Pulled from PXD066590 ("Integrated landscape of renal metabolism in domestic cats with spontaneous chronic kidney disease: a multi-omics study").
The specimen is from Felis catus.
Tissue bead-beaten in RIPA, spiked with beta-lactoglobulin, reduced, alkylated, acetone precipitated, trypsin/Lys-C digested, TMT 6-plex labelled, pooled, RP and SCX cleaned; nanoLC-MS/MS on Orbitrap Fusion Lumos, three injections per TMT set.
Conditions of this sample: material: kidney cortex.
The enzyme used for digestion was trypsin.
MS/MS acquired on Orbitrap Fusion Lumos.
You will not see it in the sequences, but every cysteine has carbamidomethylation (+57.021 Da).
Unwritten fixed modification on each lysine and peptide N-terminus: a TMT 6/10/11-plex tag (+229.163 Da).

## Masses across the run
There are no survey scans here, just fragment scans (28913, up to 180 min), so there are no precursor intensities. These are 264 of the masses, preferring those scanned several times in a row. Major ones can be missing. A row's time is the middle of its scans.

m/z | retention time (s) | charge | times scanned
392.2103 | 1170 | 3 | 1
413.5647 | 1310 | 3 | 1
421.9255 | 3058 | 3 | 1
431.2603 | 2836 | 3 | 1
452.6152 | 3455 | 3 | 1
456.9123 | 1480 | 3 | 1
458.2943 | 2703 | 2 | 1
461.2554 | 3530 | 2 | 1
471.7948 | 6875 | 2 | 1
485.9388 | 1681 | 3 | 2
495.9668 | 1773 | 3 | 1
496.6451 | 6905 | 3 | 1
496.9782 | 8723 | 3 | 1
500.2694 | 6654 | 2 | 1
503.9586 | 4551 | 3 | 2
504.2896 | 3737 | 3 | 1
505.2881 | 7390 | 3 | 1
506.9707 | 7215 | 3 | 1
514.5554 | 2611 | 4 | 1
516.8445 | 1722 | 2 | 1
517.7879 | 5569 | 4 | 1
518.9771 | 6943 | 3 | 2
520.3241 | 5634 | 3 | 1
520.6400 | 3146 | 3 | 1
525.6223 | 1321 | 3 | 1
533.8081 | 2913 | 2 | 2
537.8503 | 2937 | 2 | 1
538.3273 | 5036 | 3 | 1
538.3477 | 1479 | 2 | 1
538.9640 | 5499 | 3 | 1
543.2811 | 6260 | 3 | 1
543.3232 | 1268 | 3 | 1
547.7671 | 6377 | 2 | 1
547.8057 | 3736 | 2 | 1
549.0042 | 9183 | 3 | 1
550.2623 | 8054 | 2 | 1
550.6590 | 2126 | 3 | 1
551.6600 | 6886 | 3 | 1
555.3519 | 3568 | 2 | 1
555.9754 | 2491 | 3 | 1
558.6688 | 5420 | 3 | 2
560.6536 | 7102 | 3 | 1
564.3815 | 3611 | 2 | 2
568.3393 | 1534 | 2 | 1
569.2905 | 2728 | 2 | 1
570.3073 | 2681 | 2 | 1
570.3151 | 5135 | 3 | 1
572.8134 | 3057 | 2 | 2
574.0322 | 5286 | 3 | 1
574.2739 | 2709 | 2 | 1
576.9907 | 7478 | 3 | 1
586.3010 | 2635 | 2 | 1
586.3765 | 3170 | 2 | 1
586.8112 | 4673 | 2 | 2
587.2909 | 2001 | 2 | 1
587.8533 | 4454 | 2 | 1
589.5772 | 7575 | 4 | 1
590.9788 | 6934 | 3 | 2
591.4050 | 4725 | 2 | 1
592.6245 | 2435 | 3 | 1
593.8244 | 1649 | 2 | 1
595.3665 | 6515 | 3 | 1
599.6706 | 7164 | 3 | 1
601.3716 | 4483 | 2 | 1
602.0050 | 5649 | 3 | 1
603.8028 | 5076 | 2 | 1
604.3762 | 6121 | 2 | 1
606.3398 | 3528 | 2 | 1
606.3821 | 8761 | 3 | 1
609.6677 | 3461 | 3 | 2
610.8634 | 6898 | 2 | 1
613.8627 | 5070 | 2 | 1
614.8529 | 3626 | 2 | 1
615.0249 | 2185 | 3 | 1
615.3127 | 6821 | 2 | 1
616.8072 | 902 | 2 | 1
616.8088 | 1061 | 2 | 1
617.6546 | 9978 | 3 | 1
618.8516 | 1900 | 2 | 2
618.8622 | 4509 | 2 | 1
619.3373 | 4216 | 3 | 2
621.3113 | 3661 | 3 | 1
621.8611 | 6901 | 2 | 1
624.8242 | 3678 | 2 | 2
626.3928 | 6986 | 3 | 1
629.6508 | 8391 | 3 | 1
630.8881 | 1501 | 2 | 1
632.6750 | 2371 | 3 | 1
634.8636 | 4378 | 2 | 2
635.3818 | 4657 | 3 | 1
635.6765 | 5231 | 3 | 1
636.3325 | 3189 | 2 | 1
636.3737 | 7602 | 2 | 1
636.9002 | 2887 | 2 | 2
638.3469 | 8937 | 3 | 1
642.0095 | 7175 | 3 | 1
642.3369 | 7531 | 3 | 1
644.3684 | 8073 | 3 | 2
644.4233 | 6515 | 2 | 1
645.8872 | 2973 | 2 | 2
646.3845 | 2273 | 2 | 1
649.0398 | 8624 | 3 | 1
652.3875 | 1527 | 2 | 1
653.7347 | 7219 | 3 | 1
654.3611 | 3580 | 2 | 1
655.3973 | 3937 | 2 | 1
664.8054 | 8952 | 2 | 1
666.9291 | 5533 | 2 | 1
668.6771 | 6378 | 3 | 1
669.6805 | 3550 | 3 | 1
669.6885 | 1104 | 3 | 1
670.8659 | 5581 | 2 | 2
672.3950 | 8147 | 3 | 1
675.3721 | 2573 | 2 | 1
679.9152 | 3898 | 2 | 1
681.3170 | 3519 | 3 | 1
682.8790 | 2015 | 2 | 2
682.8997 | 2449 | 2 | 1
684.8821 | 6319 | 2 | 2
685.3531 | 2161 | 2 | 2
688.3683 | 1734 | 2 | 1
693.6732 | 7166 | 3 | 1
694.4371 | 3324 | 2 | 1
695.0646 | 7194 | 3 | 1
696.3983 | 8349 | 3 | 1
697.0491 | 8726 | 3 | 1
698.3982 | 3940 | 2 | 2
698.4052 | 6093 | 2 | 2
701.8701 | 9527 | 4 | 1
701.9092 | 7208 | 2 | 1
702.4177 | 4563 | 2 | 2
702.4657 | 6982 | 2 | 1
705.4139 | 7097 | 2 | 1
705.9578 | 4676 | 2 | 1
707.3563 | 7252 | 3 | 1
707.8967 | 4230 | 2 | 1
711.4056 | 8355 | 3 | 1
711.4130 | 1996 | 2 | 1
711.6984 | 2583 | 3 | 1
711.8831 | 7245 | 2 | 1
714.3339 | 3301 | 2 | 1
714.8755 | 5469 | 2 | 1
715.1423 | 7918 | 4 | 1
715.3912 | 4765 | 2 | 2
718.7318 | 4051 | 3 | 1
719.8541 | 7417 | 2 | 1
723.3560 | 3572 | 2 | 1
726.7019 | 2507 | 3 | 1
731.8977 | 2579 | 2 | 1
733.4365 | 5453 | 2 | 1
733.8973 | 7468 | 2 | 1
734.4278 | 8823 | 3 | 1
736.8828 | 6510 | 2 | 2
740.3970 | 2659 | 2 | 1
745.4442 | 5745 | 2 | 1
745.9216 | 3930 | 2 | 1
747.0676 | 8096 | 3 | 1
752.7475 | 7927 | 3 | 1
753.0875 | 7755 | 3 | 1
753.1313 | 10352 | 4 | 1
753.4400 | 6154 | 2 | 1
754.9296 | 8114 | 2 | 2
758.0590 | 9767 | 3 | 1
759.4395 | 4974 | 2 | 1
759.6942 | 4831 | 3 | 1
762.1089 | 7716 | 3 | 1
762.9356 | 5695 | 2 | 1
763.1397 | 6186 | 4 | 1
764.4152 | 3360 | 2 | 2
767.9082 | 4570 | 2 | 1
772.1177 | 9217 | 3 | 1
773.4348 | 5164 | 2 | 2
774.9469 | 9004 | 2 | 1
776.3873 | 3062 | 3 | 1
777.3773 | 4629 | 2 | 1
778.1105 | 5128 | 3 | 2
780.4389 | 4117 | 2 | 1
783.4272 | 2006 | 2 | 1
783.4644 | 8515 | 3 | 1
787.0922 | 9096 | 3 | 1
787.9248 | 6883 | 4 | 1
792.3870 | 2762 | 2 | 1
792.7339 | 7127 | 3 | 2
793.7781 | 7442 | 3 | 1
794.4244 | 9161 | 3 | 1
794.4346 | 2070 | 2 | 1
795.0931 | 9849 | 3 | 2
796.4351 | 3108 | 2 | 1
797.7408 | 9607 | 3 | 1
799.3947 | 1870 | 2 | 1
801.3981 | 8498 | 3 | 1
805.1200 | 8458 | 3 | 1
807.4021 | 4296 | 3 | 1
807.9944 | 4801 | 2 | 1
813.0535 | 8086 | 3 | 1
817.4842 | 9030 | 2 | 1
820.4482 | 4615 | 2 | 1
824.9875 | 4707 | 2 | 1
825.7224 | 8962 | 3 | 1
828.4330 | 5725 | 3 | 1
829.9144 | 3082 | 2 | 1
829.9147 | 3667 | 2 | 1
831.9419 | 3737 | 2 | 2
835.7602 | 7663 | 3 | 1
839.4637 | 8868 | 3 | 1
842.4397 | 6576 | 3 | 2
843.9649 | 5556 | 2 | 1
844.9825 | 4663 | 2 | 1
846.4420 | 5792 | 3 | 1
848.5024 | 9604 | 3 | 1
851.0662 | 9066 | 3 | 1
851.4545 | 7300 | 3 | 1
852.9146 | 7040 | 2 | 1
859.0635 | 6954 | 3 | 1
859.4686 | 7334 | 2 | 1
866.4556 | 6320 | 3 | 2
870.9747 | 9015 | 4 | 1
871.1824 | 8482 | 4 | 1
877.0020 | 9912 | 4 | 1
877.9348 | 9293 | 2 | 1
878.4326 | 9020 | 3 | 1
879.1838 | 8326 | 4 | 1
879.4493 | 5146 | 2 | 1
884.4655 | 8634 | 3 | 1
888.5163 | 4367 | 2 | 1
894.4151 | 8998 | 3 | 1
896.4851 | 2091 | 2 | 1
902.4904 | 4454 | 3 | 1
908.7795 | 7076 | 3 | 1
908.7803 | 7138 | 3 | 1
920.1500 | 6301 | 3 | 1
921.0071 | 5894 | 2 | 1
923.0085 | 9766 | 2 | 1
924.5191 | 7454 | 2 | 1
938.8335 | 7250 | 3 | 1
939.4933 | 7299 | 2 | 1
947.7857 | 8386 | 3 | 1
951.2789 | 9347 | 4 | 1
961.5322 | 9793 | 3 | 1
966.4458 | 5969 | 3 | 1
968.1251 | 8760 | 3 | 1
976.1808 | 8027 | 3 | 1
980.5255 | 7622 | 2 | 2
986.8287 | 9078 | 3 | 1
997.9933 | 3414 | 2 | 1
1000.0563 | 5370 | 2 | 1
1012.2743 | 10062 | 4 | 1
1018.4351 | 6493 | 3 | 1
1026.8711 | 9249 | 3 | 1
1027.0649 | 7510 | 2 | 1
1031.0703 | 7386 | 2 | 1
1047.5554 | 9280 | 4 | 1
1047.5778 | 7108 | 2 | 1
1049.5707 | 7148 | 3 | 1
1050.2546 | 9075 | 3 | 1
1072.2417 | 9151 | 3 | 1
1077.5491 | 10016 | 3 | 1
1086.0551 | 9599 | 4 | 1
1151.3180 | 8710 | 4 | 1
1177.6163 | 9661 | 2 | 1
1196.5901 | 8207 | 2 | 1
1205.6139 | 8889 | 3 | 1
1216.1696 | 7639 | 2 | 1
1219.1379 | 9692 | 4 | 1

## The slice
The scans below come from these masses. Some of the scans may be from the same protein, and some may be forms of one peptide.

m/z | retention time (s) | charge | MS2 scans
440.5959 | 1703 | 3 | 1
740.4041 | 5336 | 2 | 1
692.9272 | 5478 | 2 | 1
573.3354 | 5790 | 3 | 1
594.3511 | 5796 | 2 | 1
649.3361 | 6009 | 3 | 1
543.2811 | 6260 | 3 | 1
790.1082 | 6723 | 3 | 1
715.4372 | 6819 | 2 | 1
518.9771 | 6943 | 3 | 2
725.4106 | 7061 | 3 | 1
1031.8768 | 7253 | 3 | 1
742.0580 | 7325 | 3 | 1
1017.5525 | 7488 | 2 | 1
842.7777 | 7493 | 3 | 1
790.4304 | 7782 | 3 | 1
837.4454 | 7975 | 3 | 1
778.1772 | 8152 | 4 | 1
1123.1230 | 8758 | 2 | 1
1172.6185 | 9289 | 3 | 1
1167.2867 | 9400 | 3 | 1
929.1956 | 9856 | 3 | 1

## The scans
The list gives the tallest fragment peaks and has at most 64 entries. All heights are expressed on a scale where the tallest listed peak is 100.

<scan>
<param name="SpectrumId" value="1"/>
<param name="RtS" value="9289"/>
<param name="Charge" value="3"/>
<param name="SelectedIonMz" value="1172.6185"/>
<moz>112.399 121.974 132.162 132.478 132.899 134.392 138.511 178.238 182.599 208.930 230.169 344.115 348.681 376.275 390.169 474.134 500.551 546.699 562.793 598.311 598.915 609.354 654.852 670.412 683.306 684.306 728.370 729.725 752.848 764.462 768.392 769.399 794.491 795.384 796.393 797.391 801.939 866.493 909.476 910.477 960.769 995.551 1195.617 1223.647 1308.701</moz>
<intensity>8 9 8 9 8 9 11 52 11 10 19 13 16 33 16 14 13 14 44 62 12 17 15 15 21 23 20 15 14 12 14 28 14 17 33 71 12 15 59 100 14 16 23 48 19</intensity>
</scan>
Top hit: HLEGLSEEAIM[Oxidation]ELNLPTGIPMVYELDK
Probability correct: 0.90
Ions assigned:
376.275  y1
1223.647  y8
609.354  b3
866.493  b6
562.793  b8(2+)
1195.617  b9
598.311  b9(2+)
1308.701  b10
654.852  b10(2+)
728.370  b11(2+)
390.169  int IM[Oxidation]E
230.169  whole tag

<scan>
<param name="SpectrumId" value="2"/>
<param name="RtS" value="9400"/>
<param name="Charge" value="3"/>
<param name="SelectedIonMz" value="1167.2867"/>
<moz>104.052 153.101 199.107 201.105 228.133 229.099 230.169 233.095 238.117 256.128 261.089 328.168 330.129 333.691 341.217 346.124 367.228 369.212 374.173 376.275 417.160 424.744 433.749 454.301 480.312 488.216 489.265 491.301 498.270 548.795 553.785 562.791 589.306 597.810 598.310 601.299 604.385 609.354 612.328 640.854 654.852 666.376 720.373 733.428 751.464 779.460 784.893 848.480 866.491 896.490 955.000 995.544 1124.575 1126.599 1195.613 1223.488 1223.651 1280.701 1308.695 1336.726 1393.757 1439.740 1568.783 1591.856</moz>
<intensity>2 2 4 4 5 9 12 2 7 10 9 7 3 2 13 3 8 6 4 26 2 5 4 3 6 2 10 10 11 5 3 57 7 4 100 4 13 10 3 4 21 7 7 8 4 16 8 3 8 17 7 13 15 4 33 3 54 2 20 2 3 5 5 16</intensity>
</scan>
Against scan 1, this peptide measures about 16.00 Da lighter. Shared peaks include scan 1's b6, b8(2+), b9, b9(2+), b10, b10(2+), y1 and y8. Shifted by that mass, divided by the ion's charge: that scan's b11(2+) to 720.373.
Top hit: HLEGLSEEAIMELNLPTGIPMVYELDK
Probability correct: 0.99
Ions assigned:
376.275  y1
491.301  y2
604.385  y3
733.428  y4
896.490  y5
1126.599  y7
1223.651  y8
612.328  y8(2+)
1336.726  y9
1393.757  y10
1591.856  y12
367.228  b1
480.312  b2
609.354  b3
666.376  b4
333.691  b4(2+)
779.460  b5
866.491  b6
433.749  b6(2+)
498.270  b7(2+)
1124.575  b8
562.791  b8(2+)
1195.613  b9
598.310  b9(2+)
1308.695  b10
654.852  b10(2+)
1439.740  b11
720.373  b11(2+)
1568.783  b12
784.893  b12(2+)
955.000  b15(2+)
848.480  b6-H2O
424.744  b6-H2O(2+)
489.265  b7-H2O(2+)
553.785  b8-H2O(2+)
589.306  b9-H2O(2+)
751.464  a5
1280.701  a10
199.107  int PT
201.105  int PM-CO
228.133  int LN
229.099  int PM
233.095  int ME-CO
238.117  int PTG-H2O
256.128  int PTG
261.089  int ME
328.168  int PMV
330.129  int EEA
341.217  int LNL
346.124  int SEE
369.212  int LPTG
374.173  int IME
417.160  int SEEA
488.216  int MELN
104.052  immonium M
230.169  whole tag

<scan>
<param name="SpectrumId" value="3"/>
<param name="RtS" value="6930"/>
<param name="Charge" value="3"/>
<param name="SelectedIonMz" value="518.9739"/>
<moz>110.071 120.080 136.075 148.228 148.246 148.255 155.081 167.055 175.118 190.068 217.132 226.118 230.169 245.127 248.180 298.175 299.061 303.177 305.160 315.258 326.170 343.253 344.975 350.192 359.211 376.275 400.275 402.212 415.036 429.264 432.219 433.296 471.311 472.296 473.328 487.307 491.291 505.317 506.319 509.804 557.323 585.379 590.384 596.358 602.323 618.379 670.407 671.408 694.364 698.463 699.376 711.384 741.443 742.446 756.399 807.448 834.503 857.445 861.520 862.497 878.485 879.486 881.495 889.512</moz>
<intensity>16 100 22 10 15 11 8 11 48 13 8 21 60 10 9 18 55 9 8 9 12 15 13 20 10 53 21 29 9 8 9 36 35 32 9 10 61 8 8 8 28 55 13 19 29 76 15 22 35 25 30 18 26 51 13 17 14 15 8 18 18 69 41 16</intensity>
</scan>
Top hit: ELLLTGPGLEQR
Probability correct: 0.99
Ions assigned:
175.118  y1
303.177  y2
432.219  y3
602.323  y5
699.376  y6
350.192  y6(2+)
756.399  y7
857.445  y8
359.211  b1
472.296  b2
585.379  b3
698.463  b4
230.169  whole tag
Likely co-fragmented peptide: LGAFPFR (2+, m/z 518.81): b2 400.275, b3 471.311, b4 618.379, y6 694.364, b6 862.497

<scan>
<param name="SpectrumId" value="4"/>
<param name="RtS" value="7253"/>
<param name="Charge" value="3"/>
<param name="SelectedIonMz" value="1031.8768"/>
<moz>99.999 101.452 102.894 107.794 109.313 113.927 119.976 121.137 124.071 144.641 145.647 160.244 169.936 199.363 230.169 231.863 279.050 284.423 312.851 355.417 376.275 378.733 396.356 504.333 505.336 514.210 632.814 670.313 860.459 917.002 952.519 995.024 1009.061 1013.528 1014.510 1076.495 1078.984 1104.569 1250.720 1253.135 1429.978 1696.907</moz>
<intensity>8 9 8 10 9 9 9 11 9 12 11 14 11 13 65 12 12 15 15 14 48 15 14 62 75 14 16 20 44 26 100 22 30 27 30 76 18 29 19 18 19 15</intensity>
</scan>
Top hit: SSSTGNLLDKEELALPPPDYGTSSR picked at isotope +1
Probability correct: 0.90
Ions assigned:
670.313  y6
1076.495  y10
995.024  y16(2+)
1104.569  b9
860.459  b12(2+)
917.002  b13(2+)
952.519  b14(2+)
1009.061  b15(2+)
230.169  whole tag

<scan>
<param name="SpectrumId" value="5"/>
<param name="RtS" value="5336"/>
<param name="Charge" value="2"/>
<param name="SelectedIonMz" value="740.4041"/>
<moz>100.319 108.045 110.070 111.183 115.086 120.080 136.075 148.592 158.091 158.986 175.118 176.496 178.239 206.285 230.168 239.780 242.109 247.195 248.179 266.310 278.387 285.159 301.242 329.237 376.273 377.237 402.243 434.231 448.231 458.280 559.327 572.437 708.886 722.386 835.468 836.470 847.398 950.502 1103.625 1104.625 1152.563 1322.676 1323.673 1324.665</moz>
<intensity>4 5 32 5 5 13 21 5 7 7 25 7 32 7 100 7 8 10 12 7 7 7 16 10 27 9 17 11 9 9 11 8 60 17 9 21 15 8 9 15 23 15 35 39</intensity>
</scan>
Top hit: VETYLNENLR
Probability correct: 0.99
Ions assigned:
175.118  y1
402.243  y3
329.237  b1
458.280  b2
559.327  b3
722.386  b4
835.468  b5
158.091  y1-NH3
301.242  a1
136.075  immonium Y
230.168  whole tag

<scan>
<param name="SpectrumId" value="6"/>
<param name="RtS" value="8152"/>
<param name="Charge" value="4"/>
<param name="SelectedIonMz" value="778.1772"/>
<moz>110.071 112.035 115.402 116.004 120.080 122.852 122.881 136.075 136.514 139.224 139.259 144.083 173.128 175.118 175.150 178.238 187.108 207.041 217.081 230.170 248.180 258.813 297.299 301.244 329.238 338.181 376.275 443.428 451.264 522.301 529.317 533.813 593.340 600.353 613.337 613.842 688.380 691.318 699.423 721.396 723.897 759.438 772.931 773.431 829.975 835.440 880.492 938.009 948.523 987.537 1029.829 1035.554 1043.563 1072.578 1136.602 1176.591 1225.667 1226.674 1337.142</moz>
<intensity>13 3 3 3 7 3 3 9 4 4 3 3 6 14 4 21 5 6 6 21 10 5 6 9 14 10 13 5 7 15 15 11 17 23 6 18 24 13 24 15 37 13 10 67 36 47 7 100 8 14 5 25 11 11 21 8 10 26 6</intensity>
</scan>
Top hit: EAVAVPNRPPDAVLTDVTSLNQAALYR
Probability correct: 0.99
Ions assigned:
175.118  y1
338.181  y2
451.264  y3
522.301  y4
593.340  y5
721.396  y6
835.440  y7
948.523  y8
1035.554  y9
1136.602  y10
529.317  b3
600.353  b4
699.423  b5
533.813  b8(2+)
688.380  b11(2+)
723.897  b12(2+)
773.431  b13(2+)
829.975  b14(2+)
880.492  b15(2+)
938.009  b16(2+)
987.537  b17(2+)
1072.578  b19-H2O(2+)
217.081  int TD
136.075  immonium Y
230.170  whole tag

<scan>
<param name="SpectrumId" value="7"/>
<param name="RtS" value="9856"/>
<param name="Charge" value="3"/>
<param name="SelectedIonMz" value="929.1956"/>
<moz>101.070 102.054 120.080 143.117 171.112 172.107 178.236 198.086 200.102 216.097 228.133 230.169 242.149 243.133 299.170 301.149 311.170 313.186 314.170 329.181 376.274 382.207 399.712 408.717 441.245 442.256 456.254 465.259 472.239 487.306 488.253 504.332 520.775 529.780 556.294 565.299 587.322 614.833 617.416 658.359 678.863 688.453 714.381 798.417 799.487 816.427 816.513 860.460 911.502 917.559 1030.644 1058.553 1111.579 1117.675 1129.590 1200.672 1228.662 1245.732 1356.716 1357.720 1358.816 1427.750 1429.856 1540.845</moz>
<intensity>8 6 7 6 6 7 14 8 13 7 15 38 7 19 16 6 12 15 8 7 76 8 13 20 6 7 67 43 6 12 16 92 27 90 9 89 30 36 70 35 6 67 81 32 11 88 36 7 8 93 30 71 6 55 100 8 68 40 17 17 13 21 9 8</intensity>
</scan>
Top hit: EEVAGTLEAVQAIQSITQALQK
Probability correct: 0.99
Ions assigned:
376.274  y1
504.332  y2
617.416  y3
688.453  y4
816.513  y5
917.559  y6
1030.644  y7
1117.675  y8
1245.732  y9
1358.816  y10
1429.856  y11
488.253  b2
587.322  b3
658.359  b4
816.427  b6
1058.553  b8
1129.590  b9
1228.662  b10
1356.716  b11
1427.750  b12
1540.845  b13
487.306  y2-NH3
799.487  y5-NH3
798.417  b6-H2O
911.502  b7-H2O
1111.579  b9-H2O
143.117  int VA-CO
171.112  int VA
172.107  int QA-CO
198.086  int QS-H2O
200.102  int QA
216.097  int QS
228.133  int VQ
242.149  int IQ
243.133  int LE
299.170  int AVQ
301.149  int TQA
311.170  int IQS-H2O
313.186  int QAI
314.170  int LEA
329.181  int IQS
441.245  int QAIQ
101.070  immonium Q
102.054  immonium E
230.169  whole tag
1357.720  b11+i

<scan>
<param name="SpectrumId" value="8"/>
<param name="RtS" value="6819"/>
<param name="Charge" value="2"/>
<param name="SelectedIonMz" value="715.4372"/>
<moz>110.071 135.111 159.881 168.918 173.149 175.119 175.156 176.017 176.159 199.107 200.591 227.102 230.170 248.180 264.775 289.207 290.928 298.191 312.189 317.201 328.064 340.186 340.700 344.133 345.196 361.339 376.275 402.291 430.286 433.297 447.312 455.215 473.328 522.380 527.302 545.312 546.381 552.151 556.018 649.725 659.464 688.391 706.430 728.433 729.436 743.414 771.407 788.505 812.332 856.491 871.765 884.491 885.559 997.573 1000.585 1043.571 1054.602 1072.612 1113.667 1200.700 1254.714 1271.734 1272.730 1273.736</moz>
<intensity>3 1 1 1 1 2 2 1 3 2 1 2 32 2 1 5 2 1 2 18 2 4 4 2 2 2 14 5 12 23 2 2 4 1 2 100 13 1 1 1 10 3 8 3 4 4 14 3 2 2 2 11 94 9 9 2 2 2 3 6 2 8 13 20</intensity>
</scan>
Top hit: SIDPELLGK
Probability correct: 0.99
Ions assigned:
376.275  y1
433.297  y2
546.381  y3
659.464  y4
788.505  y5
885.559  y6
1000.585  y7
1113.667  y8
317.201  b1
430.286  b2
545.312  b3
771.407  b5
884.491  b6
997.573  b7
1054.602  b8
527.302  b3-H2O
289.207  a1
402.291  a2
743.414  a5
856.491  a6
706.430  parent-H2O(2+)
199.107  int PE-CO
227.102  int PE
340.186  int PEL
455.215  int IDPE
230.170  whole tag

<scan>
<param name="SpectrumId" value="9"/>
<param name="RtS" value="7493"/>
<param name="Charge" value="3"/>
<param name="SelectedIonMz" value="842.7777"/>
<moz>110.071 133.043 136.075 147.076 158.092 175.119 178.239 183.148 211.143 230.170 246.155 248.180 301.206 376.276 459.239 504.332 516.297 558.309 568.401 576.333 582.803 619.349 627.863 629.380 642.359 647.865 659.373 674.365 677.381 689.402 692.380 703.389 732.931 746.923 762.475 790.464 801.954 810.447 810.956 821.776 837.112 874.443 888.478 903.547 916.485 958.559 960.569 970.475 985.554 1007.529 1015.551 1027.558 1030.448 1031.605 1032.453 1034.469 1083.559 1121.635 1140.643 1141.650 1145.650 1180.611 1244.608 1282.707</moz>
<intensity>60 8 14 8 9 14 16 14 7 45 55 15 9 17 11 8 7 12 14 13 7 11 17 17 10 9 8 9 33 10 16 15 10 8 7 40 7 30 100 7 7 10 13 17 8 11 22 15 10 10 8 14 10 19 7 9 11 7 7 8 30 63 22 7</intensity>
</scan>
Top hit: AAGFTILGANHPICPVM[Oxidation]LGDAR
Probability correct: 0.99
Ions assigned:
175.119  y1
246.155  y2
874.443  y8
1034.469  y9
1244.608  y11
301.206  b1
576.333  b4
677.381  b5
790.464  b6
903.547  b7
960.569  b8
1031.605  b9
1145.650  b10
1282.707  b11
746.923  b13(2+)
158.092  y1-NH3
810.447  y8-CH4SO
970.475  y9-CH4SO
1083.559  y10-CH4SO
1180.611  y11-CH4SO
659.373  b5-H2O
916.485  b16-NH3(2+)
110.071  immonium H
133.043  immonium C(cam)
230.170  whole tag

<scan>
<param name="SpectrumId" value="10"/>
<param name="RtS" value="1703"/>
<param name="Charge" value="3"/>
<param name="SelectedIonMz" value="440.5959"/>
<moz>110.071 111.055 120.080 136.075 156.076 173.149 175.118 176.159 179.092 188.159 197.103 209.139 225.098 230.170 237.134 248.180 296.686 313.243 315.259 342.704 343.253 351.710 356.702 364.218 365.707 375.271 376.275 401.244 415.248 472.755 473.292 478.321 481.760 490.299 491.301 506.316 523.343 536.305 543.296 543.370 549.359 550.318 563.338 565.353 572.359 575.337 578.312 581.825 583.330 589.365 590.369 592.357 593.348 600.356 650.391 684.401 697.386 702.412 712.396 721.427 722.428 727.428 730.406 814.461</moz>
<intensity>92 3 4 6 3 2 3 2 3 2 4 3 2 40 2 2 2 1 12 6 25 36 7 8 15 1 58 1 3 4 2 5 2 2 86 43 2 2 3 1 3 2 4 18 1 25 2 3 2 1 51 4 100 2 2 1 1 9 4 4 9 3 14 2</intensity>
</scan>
Top hit: LNLCVDK
Probability correct: 0.95
Ions assigned:
376.275  y1
491.301  y2
590.369  y3
343.253  b1
730.406  b4
473.292  y2-H2O
572.359  y3-H2O
712.396  b4-H2O
315.259  a1
702.412  a4
230.170  whole tag

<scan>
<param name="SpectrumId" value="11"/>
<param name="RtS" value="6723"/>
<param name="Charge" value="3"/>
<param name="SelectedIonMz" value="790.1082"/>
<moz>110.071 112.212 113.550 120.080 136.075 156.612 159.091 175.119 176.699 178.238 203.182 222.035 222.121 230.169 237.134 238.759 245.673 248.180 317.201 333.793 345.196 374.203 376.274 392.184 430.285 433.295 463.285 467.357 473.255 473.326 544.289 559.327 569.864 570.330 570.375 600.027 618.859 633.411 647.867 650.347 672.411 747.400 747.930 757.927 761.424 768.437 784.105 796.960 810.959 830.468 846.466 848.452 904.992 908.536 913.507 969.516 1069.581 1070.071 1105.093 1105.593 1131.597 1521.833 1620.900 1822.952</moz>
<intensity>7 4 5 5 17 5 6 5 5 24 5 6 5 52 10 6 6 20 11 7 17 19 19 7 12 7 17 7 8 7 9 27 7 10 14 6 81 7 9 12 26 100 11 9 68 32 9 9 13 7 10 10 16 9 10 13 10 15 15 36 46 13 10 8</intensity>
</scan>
Top hit: not identified

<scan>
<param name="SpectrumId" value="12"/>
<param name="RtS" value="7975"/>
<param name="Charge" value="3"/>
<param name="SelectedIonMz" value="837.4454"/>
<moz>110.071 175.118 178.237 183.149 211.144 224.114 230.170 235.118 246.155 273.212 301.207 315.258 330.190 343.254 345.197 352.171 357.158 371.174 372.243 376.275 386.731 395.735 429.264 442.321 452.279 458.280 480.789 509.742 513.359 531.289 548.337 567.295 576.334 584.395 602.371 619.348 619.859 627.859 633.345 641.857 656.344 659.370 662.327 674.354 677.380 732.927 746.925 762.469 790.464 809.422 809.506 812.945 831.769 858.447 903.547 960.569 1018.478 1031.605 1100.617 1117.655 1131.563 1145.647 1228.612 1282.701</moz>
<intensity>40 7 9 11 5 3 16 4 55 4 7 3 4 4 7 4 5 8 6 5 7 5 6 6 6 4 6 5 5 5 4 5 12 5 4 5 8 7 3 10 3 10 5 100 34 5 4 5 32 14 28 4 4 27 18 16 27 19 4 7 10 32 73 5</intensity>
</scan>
Relative to scan 9, the neutral mass is about 16.00 Da lighter. Shared peaks include that scan's b7, b8, b9, b10, b11, b13(2+), y1 and y2. Moved by the same mass: that scan's y8 to 858.447, y9 to 1018.478, y11 to 1228.612.
Top hit: AAGFTILGANHPICPVMLGDAR
Probability correct: 0.99
Ions assigned:
175.118  y1
246.155  y2
531.289  y5
662.327  y6
858.447  y8
1018.478  y9
509.742  y9(2+)
1131.563  y10
1228.612  y11
301.207  b1
372.243  b2
429.264  b3
576.334  b4
677.380  b5
790.464  b6
903.547  b7
960.569  b8
1031.605  b9
1145.647  b10
1282.701  b11
641.857  b11(2+)
746.925  b13(2+)
659.370  b5-H2O
633.345  b11-NH3(2+)
273.212  a1
548.337  a4
762.469  a6
1117.655  a10
831.769  parent-NH3(3+)
183.149  int PI-CO
211.144  int PI
235.118  int HP
357.158  int CPV
371.174  int PIC
567.295  int PICPV
110.071  immonium H
230.170  whole tag

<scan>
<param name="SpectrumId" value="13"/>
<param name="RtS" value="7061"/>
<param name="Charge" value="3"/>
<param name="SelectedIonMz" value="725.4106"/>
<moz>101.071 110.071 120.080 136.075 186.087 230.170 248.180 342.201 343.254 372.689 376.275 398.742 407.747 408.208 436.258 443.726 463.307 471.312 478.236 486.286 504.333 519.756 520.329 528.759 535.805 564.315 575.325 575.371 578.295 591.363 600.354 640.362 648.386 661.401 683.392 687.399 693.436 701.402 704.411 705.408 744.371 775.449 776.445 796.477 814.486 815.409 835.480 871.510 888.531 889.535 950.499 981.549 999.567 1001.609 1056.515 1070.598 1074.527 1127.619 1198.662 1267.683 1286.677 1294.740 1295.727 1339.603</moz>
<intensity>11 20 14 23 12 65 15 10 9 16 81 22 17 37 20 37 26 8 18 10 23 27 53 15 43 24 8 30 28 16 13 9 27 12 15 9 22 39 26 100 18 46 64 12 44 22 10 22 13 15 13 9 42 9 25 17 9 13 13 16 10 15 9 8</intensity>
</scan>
Top hit: LQETLGQAGASLAGGAGSK
Probability correct: 0.99
Ions assigned:
376.275  y1
463.307  y2
520.329  y3
591.363  y4
648.386  y5
705.408  y6
776.445  y7
889.535  y8
343.254  b1
471.312  b2
600.354  b3
701.402  b4
814.486  b5
871.510  b6
999.567  b7
1070.598  b8
1127.619  b9
1198.662  b10
687.399  y6-H2O
436.258  y8-H2O(2+)
1286.677  y13-NH3
683.392  b4-H2O
796.477  b5-H2O
981.549  b7-H2O
1267.683  b11-H2O
186.087  int GQ
101.071  immonium Q
230.170  whole tag

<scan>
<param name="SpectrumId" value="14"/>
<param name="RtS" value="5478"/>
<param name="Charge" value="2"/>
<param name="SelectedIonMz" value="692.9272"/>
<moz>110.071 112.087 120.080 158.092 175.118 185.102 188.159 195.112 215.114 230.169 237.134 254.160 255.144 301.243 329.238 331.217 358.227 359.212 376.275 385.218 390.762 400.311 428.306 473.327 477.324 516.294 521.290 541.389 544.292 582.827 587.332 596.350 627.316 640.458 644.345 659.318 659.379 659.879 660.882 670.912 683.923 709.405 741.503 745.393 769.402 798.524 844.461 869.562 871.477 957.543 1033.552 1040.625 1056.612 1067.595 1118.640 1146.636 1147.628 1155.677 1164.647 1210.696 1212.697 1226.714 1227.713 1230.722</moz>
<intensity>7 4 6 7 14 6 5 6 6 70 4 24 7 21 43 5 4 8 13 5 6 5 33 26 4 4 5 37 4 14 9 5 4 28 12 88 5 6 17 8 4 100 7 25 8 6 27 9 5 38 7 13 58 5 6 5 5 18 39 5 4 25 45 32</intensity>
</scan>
Top hit: VVLVTGAGGGLGR
Probability correct: 0.99
Ions assigned:
175.118  y1
644.345  y8
745.393  y9
844.461  y10
957.543  y11
1056.612  y12
329.238  b1
428.306  b2
541.389  b3
640.458  b4
741.503  b5
798.524  b6
869.562  b7
1040.625  b10
158.092  y1-NH3
215.114  y2-NH3
385.218  y4-NH3
627.316  y8-NH3
301.243  a1
400.311  a2
683.923  parent-H2O(2+)
112.087  immonium R-NH3
230.169  whole tag

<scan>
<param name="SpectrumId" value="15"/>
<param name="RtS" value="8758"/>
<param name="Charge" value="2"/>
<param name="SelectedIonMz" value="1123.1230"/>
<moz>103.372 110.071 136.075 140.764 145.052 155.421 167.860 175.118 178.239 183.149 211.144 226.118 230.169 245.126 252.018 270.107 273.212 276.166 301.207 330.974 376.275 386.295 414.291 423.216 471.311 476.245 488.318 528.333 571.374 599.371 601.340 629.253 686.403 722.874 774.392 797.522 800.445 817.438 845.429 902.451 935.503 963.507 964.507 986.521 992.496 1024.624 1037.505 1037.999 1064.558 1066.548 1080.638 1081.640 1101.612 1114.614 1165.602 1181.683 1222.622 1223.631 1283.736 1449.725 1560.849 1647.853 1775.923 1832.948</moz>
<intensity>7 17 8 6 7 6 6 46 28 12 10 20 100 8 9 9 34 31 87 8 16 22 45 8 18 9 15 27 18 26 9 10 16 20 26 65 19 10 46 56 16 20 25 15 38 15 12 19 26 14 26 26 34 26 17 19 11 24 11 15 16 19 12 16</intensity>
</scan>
Top hit: ALGGASGGYTTGPEPLVSLLR
Probability correct: 0.99
Ions assigned:
175.118  y1
488.318  y4
797.522  y7
1080.638  y10
1181.683  y11
301.207  b1
414.291  b2
471.311  b3
528.333  b4
599.371  b5
686.403  b6
800.445  b8
963.507  b9
1064.558  b10
1165.602  b11
1222.622  b12
964.507  y20-NH3(2+)
273.212  a1
386.295  a2
571.374  a5
1114.614  parent-NH3(2+)
183.149  int PL-CO
211.144  int PL
136.075  immonium Y
230.169  whole tag
1081.640  y10+i

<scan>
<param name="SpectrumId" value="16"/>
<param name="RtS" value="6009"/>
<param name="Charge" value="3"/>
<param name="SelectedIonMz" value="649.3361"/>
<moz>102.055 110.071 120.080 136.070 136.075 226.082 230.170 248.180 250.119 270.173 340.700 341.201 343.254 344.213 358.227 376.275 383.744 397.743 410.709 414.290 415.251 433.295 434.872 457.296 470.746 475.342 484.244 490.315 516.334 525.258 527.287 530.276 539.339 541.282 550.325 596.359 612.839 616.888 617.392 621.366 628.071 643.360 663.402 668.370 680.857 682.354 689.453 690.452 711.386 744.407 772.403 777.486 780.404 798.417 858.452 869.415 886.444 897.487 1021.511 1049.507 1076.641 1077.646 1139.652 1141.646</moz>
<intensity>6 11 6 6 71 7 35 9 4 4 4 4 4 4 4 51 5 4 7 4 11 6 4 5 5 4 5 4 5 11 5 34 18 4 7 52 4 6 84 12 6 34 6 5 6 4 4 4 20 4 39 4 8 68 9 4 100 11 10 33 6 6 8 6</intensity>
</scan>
Top hit: QGDLENYVSDGYK
Probability correct: 0.99
Ions assigned:
376.275  y1
539.339  y2
270.173  y2(2+)
596.359  y3
711.386  y4
798.417  y5
897.487  y6
358.227  b1
415.251  b2
530.276  b3
643.360  b4
772.403  b5
886.444  b6
1049.507  b7
780.404  y5-H2O
869.415  b6-NH3
744.407  a5
858.452  a6
1021.511  a7
102.055  immonium E
136.075  immonium Y
230.170  whole tag

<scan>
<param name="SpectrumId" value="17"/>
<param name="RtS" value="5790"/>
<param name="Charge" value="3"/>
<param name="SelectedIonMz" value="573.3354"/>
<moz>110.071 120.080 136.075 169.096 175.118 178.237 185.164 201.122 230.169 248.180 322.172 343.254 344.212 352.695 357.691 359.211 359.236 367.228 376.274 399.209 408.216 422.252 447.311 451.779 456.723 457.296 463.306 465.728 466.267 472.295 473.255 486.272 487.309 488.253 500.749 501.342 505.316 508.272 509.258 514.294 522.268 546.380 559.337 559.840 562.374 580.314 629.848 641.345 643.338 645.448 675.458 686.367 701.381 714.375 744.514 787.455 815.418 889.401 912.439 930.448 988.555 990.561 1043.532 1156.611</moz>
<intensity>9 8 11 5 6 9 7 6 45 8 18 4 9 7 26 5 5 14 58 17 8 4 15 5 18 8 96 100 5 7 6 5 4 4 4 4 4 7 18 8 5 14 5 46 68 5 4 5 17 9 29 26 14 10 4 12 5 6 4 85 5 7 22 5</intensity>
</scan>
Top hit: HFEATDILVSK
Probability correct: 0.99
Ions assigned:
376.274  y1
463.306  y2
562.374  y3
675.458  y4
367.228  b1
514.294  b2
643.338  b3
322.172  b3(2+)
714.375  b4
357.691  b4(2+)
815.418  b5
408.216  b5(2+)
930.448  b6
465.728  b6(2+)
1043.532  b7
522.268  b7(2+)
1156.611  b8
399.209  b5-H2O(2+)
912.439  b6-H2O
456.723  b6-H2O(2+)
110.071  immonium H
120.080  immonium F
230.169  whole tag

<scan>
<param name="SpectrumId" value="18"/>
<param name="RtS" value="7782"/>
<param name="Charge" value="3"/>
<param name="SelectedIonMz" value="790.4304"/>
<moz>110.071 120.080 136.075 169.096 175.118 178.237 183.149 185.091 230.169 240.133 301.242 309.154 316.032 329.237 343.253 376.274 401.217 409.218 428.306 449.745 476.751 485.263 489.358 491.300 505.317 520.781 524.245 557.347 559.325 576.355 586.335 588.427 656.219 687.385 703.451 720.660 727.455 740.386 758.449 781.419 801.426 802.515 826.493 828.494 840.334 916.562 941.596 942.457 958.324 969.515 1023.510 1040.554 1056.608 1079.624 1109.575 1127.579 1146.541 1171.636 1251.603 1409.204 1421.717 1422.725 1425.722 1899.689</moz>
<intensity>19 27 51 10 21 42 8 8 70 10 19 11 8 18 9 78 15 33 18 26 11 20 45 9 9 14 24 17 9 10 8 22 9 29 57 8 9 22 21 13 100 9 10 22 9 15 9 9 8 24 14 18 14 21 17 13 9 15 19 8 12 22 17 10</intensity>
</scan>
Top hit: LSEQNPAASYYNVDVLK
Probability correct: 0.99
Ions assigned:
376.274  y1
489.358  y2
588.427  y3
703.451  y4
802.515  y5
916.562  y6
1079.624  y7
343.253  b1
559.325  b3
687.385  b4
801.426  b5
969.515  b7
1040.554  b8
1127.579  b9
1109.575  b9-H2O
169.096  int PA
240.133  int PAA
136.075  immonium Y
230.169  whole tag

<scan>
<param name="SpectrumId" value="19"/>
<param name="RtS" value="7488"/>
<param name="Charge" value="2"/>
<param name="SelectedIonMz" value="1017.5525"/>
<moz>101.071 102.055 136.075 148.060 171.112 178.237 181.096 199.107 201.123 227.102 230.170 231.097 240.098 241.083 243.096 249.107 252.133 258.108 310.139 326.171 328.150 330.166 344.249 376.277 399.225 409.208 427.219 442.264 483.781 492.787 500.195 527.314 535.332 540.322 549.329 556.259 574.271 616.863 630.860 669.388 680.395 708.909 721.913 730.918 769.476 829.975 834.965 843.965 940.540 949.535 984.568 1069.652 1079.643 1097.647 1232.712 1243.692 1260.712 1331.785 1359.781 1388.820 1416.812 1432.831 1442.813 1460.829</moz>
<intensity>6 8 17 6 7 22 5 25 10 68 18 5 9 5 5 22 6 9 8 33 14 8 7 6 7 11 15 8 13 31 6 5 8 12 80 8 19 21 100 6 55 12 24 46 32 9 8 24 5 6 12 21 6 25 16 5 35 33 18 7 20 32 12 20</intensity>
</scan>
Top hit: RGPETLTLYVTPEVTE
Probability correct: 0.99
Ions assigned:
148.060  y1
249.107  y2
574.271  y5
669.388  b4
984.568  b7
1097.647  b8
549.329  b8(2+)
1260.712  b9
630.860  b9(2+)
1359.781  b10
680.395  b10(2+)
1460.829  b11
730.918  b11(2+)
843.965  b13(2+)
231.097  y2-H2O
330.166  y3-H2O
556.259  y5-H2O
1079.643  b8-H2O
540.322  b8-H2O(2+)
1243.692  b9-NH3
1442.813  b11-H2O
721.913  b11-H2O(2+)
834.965  b13-H2O(2+)
1069.652  a8
1232.712  a9
1331.785  a10
1432.831  a11
171.112  int TP-CO
181.096  int TP-H2O
199.107  int TP
201.123  int VT
227.102  int PE
310.139  int PET-H2O
326.171  int PEV
328.150  int PET
427.219  int VTPE
102.055  immonium E
136.075  immonium Y
230.170  whole tag

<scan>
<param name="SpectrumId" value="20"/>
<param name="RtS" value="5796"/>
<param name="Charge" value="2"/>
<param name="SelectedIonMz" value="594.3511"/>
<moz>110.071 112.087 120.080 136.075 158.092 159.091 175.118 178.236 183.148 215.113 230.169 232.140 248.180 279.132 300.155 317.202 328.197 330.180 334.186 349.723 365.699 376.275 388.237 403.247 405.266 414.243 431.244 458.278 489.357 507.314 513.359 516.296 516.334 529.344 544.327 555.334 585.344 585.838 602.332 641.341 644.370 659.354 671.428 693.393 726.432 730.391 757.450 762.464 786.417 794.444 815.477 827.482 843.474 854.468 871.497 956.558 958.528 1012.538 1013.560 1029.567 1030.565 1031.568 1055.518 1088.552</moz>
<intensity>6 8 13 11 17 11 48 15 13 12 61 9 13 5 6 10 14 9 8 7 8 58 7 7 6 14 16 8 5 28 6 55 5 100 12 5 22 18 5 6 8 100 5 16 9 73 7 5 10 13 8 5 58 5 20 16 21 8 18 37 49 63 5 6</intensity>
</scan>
Top hit: SNIDALLGR
Probability correct: 0.99
Ions assigned:
175.118  y1
232.140  y2
529.344  y5
644.370  y6
757.450  y7
871.497  y8
317.202  b1
431.244  b2
544.327  b3
659.354  b4
730.391  b5
843.474  b6
956.558  b7
158.092  y1-NH3
215.113  y2-NH3
328.197  y3-NH3
854.468  y8-NH3
641.341  b4-H2O
403.247  a2
516.334  a3
815.477  a6
585.344  parent-H2O(2+)
585.838  parent-NH3(2+)
300.155  int IDA
112.087  immonium R-NH3
230.169  whole tag

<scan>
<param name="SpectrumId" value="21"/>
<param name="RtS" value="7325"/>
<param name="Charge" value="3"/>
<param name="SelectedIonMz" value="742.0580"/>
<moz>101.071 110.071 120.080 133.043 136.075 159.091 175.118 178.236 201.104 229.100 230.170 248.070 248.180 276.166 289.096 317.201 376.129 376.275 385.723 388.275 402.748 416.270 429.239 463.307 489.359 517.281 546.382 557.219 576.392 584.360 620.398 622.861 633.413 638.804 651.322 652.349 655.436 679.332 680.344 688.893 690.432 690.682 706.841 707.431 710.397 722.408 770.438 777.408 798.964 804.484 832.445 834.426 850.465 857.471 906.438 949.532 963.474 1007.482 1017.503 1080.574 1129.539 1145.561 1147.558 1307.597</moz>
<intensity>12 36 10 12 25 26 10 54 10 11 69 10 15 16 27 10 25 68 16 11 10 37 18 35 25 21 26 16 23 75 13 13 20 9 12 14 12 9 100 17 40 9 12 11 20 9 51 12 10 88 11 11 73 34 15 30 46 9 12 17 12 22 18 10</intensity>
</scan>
Top hit: DTAYPETNDAIPMISK
Probability correct: 0.99
Ions assigned:
376.275  y1
463.307  y2
576.392  y3
707.431  y4
804.484  y5
402.748  y5(2+)
517.281  b3
680.344  b4
906.438  b6
1007.482  b7
1307.597  b10
317.201  a1
652.349  a4
557.219  int PETND
136.075  immonium Y
230.170  whole tag

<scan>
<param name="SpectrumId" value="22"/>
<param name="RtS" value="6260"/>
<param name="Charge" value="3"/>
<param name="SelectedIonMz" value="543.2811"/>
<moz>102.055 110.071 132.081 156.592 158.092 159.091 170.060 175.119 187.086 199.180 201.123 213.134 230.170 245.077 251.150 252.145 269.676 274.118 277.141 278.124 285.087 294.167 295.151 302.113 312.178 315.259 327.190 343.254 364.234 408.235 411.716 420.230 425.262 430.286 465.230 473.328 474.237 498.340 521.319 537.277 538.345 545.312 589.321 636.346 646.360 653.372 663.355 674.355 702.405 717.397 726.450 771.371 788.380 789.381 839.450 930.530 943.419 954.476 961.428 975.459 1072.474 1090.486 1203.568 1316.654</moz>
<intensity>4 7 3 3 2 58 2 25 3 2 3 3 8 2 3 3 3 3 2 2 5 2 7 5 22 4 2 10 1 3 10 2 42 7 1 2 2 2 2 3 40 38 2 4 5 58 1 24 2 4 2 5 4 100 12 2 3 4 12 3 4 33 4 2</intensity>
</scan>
Top hit: ISDEDWDIIHR
Probability correct: 0.99
Ions assigned:
175.119  y1
312.178  y2
156.592  y2(2+)
425.262  y3
213.134  y3(2+)
538.345  y4
269.676  y4(2+)
653.372  y5
327.190  y5(2+)
839.450  y6
420.230  y6(2+)
954.476  y7
343.254  b1
430.286  b2
545.312  b3
674.355  b4
789.381  b5
975.459  b6
1090.486  b7
1203.568  b8
1316.654  b9
158.092  y1-NH3
294.167  y2-H2O
295.151  y2-NH3
408.235  y3-NH3
521.319  y4-NH3
636.346  y5-NH3
411.716  y6-NH3(2+)
771.371  b5-H2O
1072.474  b7-H2O
315.259  a1
646.360  a4
537.277  parent-H2O(3+)
245.077  int DE
251.150  int IH
274.118  int DW-CO
302.113  int DW
364.234  int IIH
102.055  immonium E
110.071  immonium H
159.091  immonium W
230.170  whole tag

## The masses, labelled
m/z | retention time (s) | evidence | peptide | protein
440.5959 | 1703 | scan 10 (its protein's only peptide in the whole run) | LNLCVDK | ITPRID2 (rests on one peptide)
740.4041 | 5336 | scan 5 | VETYLNENLR | SMC3
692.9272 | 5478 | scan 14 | VVLVTGAGGGLGR | HSD17B4
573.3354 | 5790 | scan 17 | HFEATDILVSK | EIF5B
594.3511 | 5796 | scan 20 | SNIDALLGR | RALY
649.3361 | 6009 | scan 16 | QGDLENYVSDGYK | BAIAP2
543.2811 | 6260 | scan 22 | ISDEDWDIIHR | HSD17B4
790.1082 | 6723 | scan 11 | unlabelled | -
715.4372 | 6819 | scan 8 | SIDPELLGK | GNS
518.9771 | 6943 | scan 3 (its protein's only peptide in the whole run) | ELLLTGPGLEQR | LRRC47 (rests on one peptide)
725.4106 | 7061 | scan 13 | LQETLGQAGASLAGGAGSK | PTPN23
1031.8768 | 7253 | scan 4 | SSSTGNLLDKEELALPPPDYGTSSR picked at isotope +1 | BAIAP2
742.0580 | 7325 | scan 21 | DTAYPETNDAIPMISK | SMC3
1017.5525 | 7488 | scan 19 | RGPETLTLYVTPEVTE | HTRA2
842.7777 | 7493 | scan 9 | AAGFTILGANHPICPVM[Oxidation]LGDAR | GCAT
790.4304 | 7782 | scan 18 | LSEQNPAASYYNVDVLK | FCHO2
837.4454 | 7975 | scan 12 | AAGFTILGANHPICPVMLGDAR | GCAT
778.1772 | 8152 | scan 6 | EAVAVPNRPPDAVLTDVTSLNQAALYR | a variant or close relative of HSD17B4
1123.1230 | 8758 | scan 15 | ALGGASGGYTTGPEPLVSLLR | GCAT
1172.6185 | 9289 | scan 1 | HLEGLSEEAIM[Oxidation]ELNLPTGIPMVYELDK | PGAM1
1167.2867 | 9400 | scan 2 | HLEGLSEEAIMELNLPTGIPMVYELDK | PGAM1
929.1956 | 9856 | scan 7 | EEVAGTLEAVQAIQSITQALQK | FCHO2

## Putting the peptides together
- Scans 4 and 16: 2 peptides of BAR/IMD domain-containing adapter protein 2 (BAIAP2, A0ABI7ZSN9). These scans cover residues 172-184 and 450-474 of its 552 residues.
- Scans 5 and 21: 2 peptides of Structural maintenance of chromosomes protein (SMC3, A0ABI7W0R9). These scans cover residues 597-612 and 828-837 of its 1217 residues.
- Scans 6, 14 and 22: 3 peptides of Ketoreductase domain-containing protein (HSD17B4, A0ABI7YHU8) or of its close relatives.
- Scans 7 and 18: 2 peptides of F-BAR domain only protein 2 (FCHO2, A0ABI7YJB6). These scans cover residues 134-155 and 656-672 of its 824 residues.
- Scans 9, 12 and 15: 2 peptides of Aminotransferase class I/classII large domain-containing protein (GCAT, A0ABI8A3Y7). These scans cover residues 266-286 and 336-357 of its 419 residues.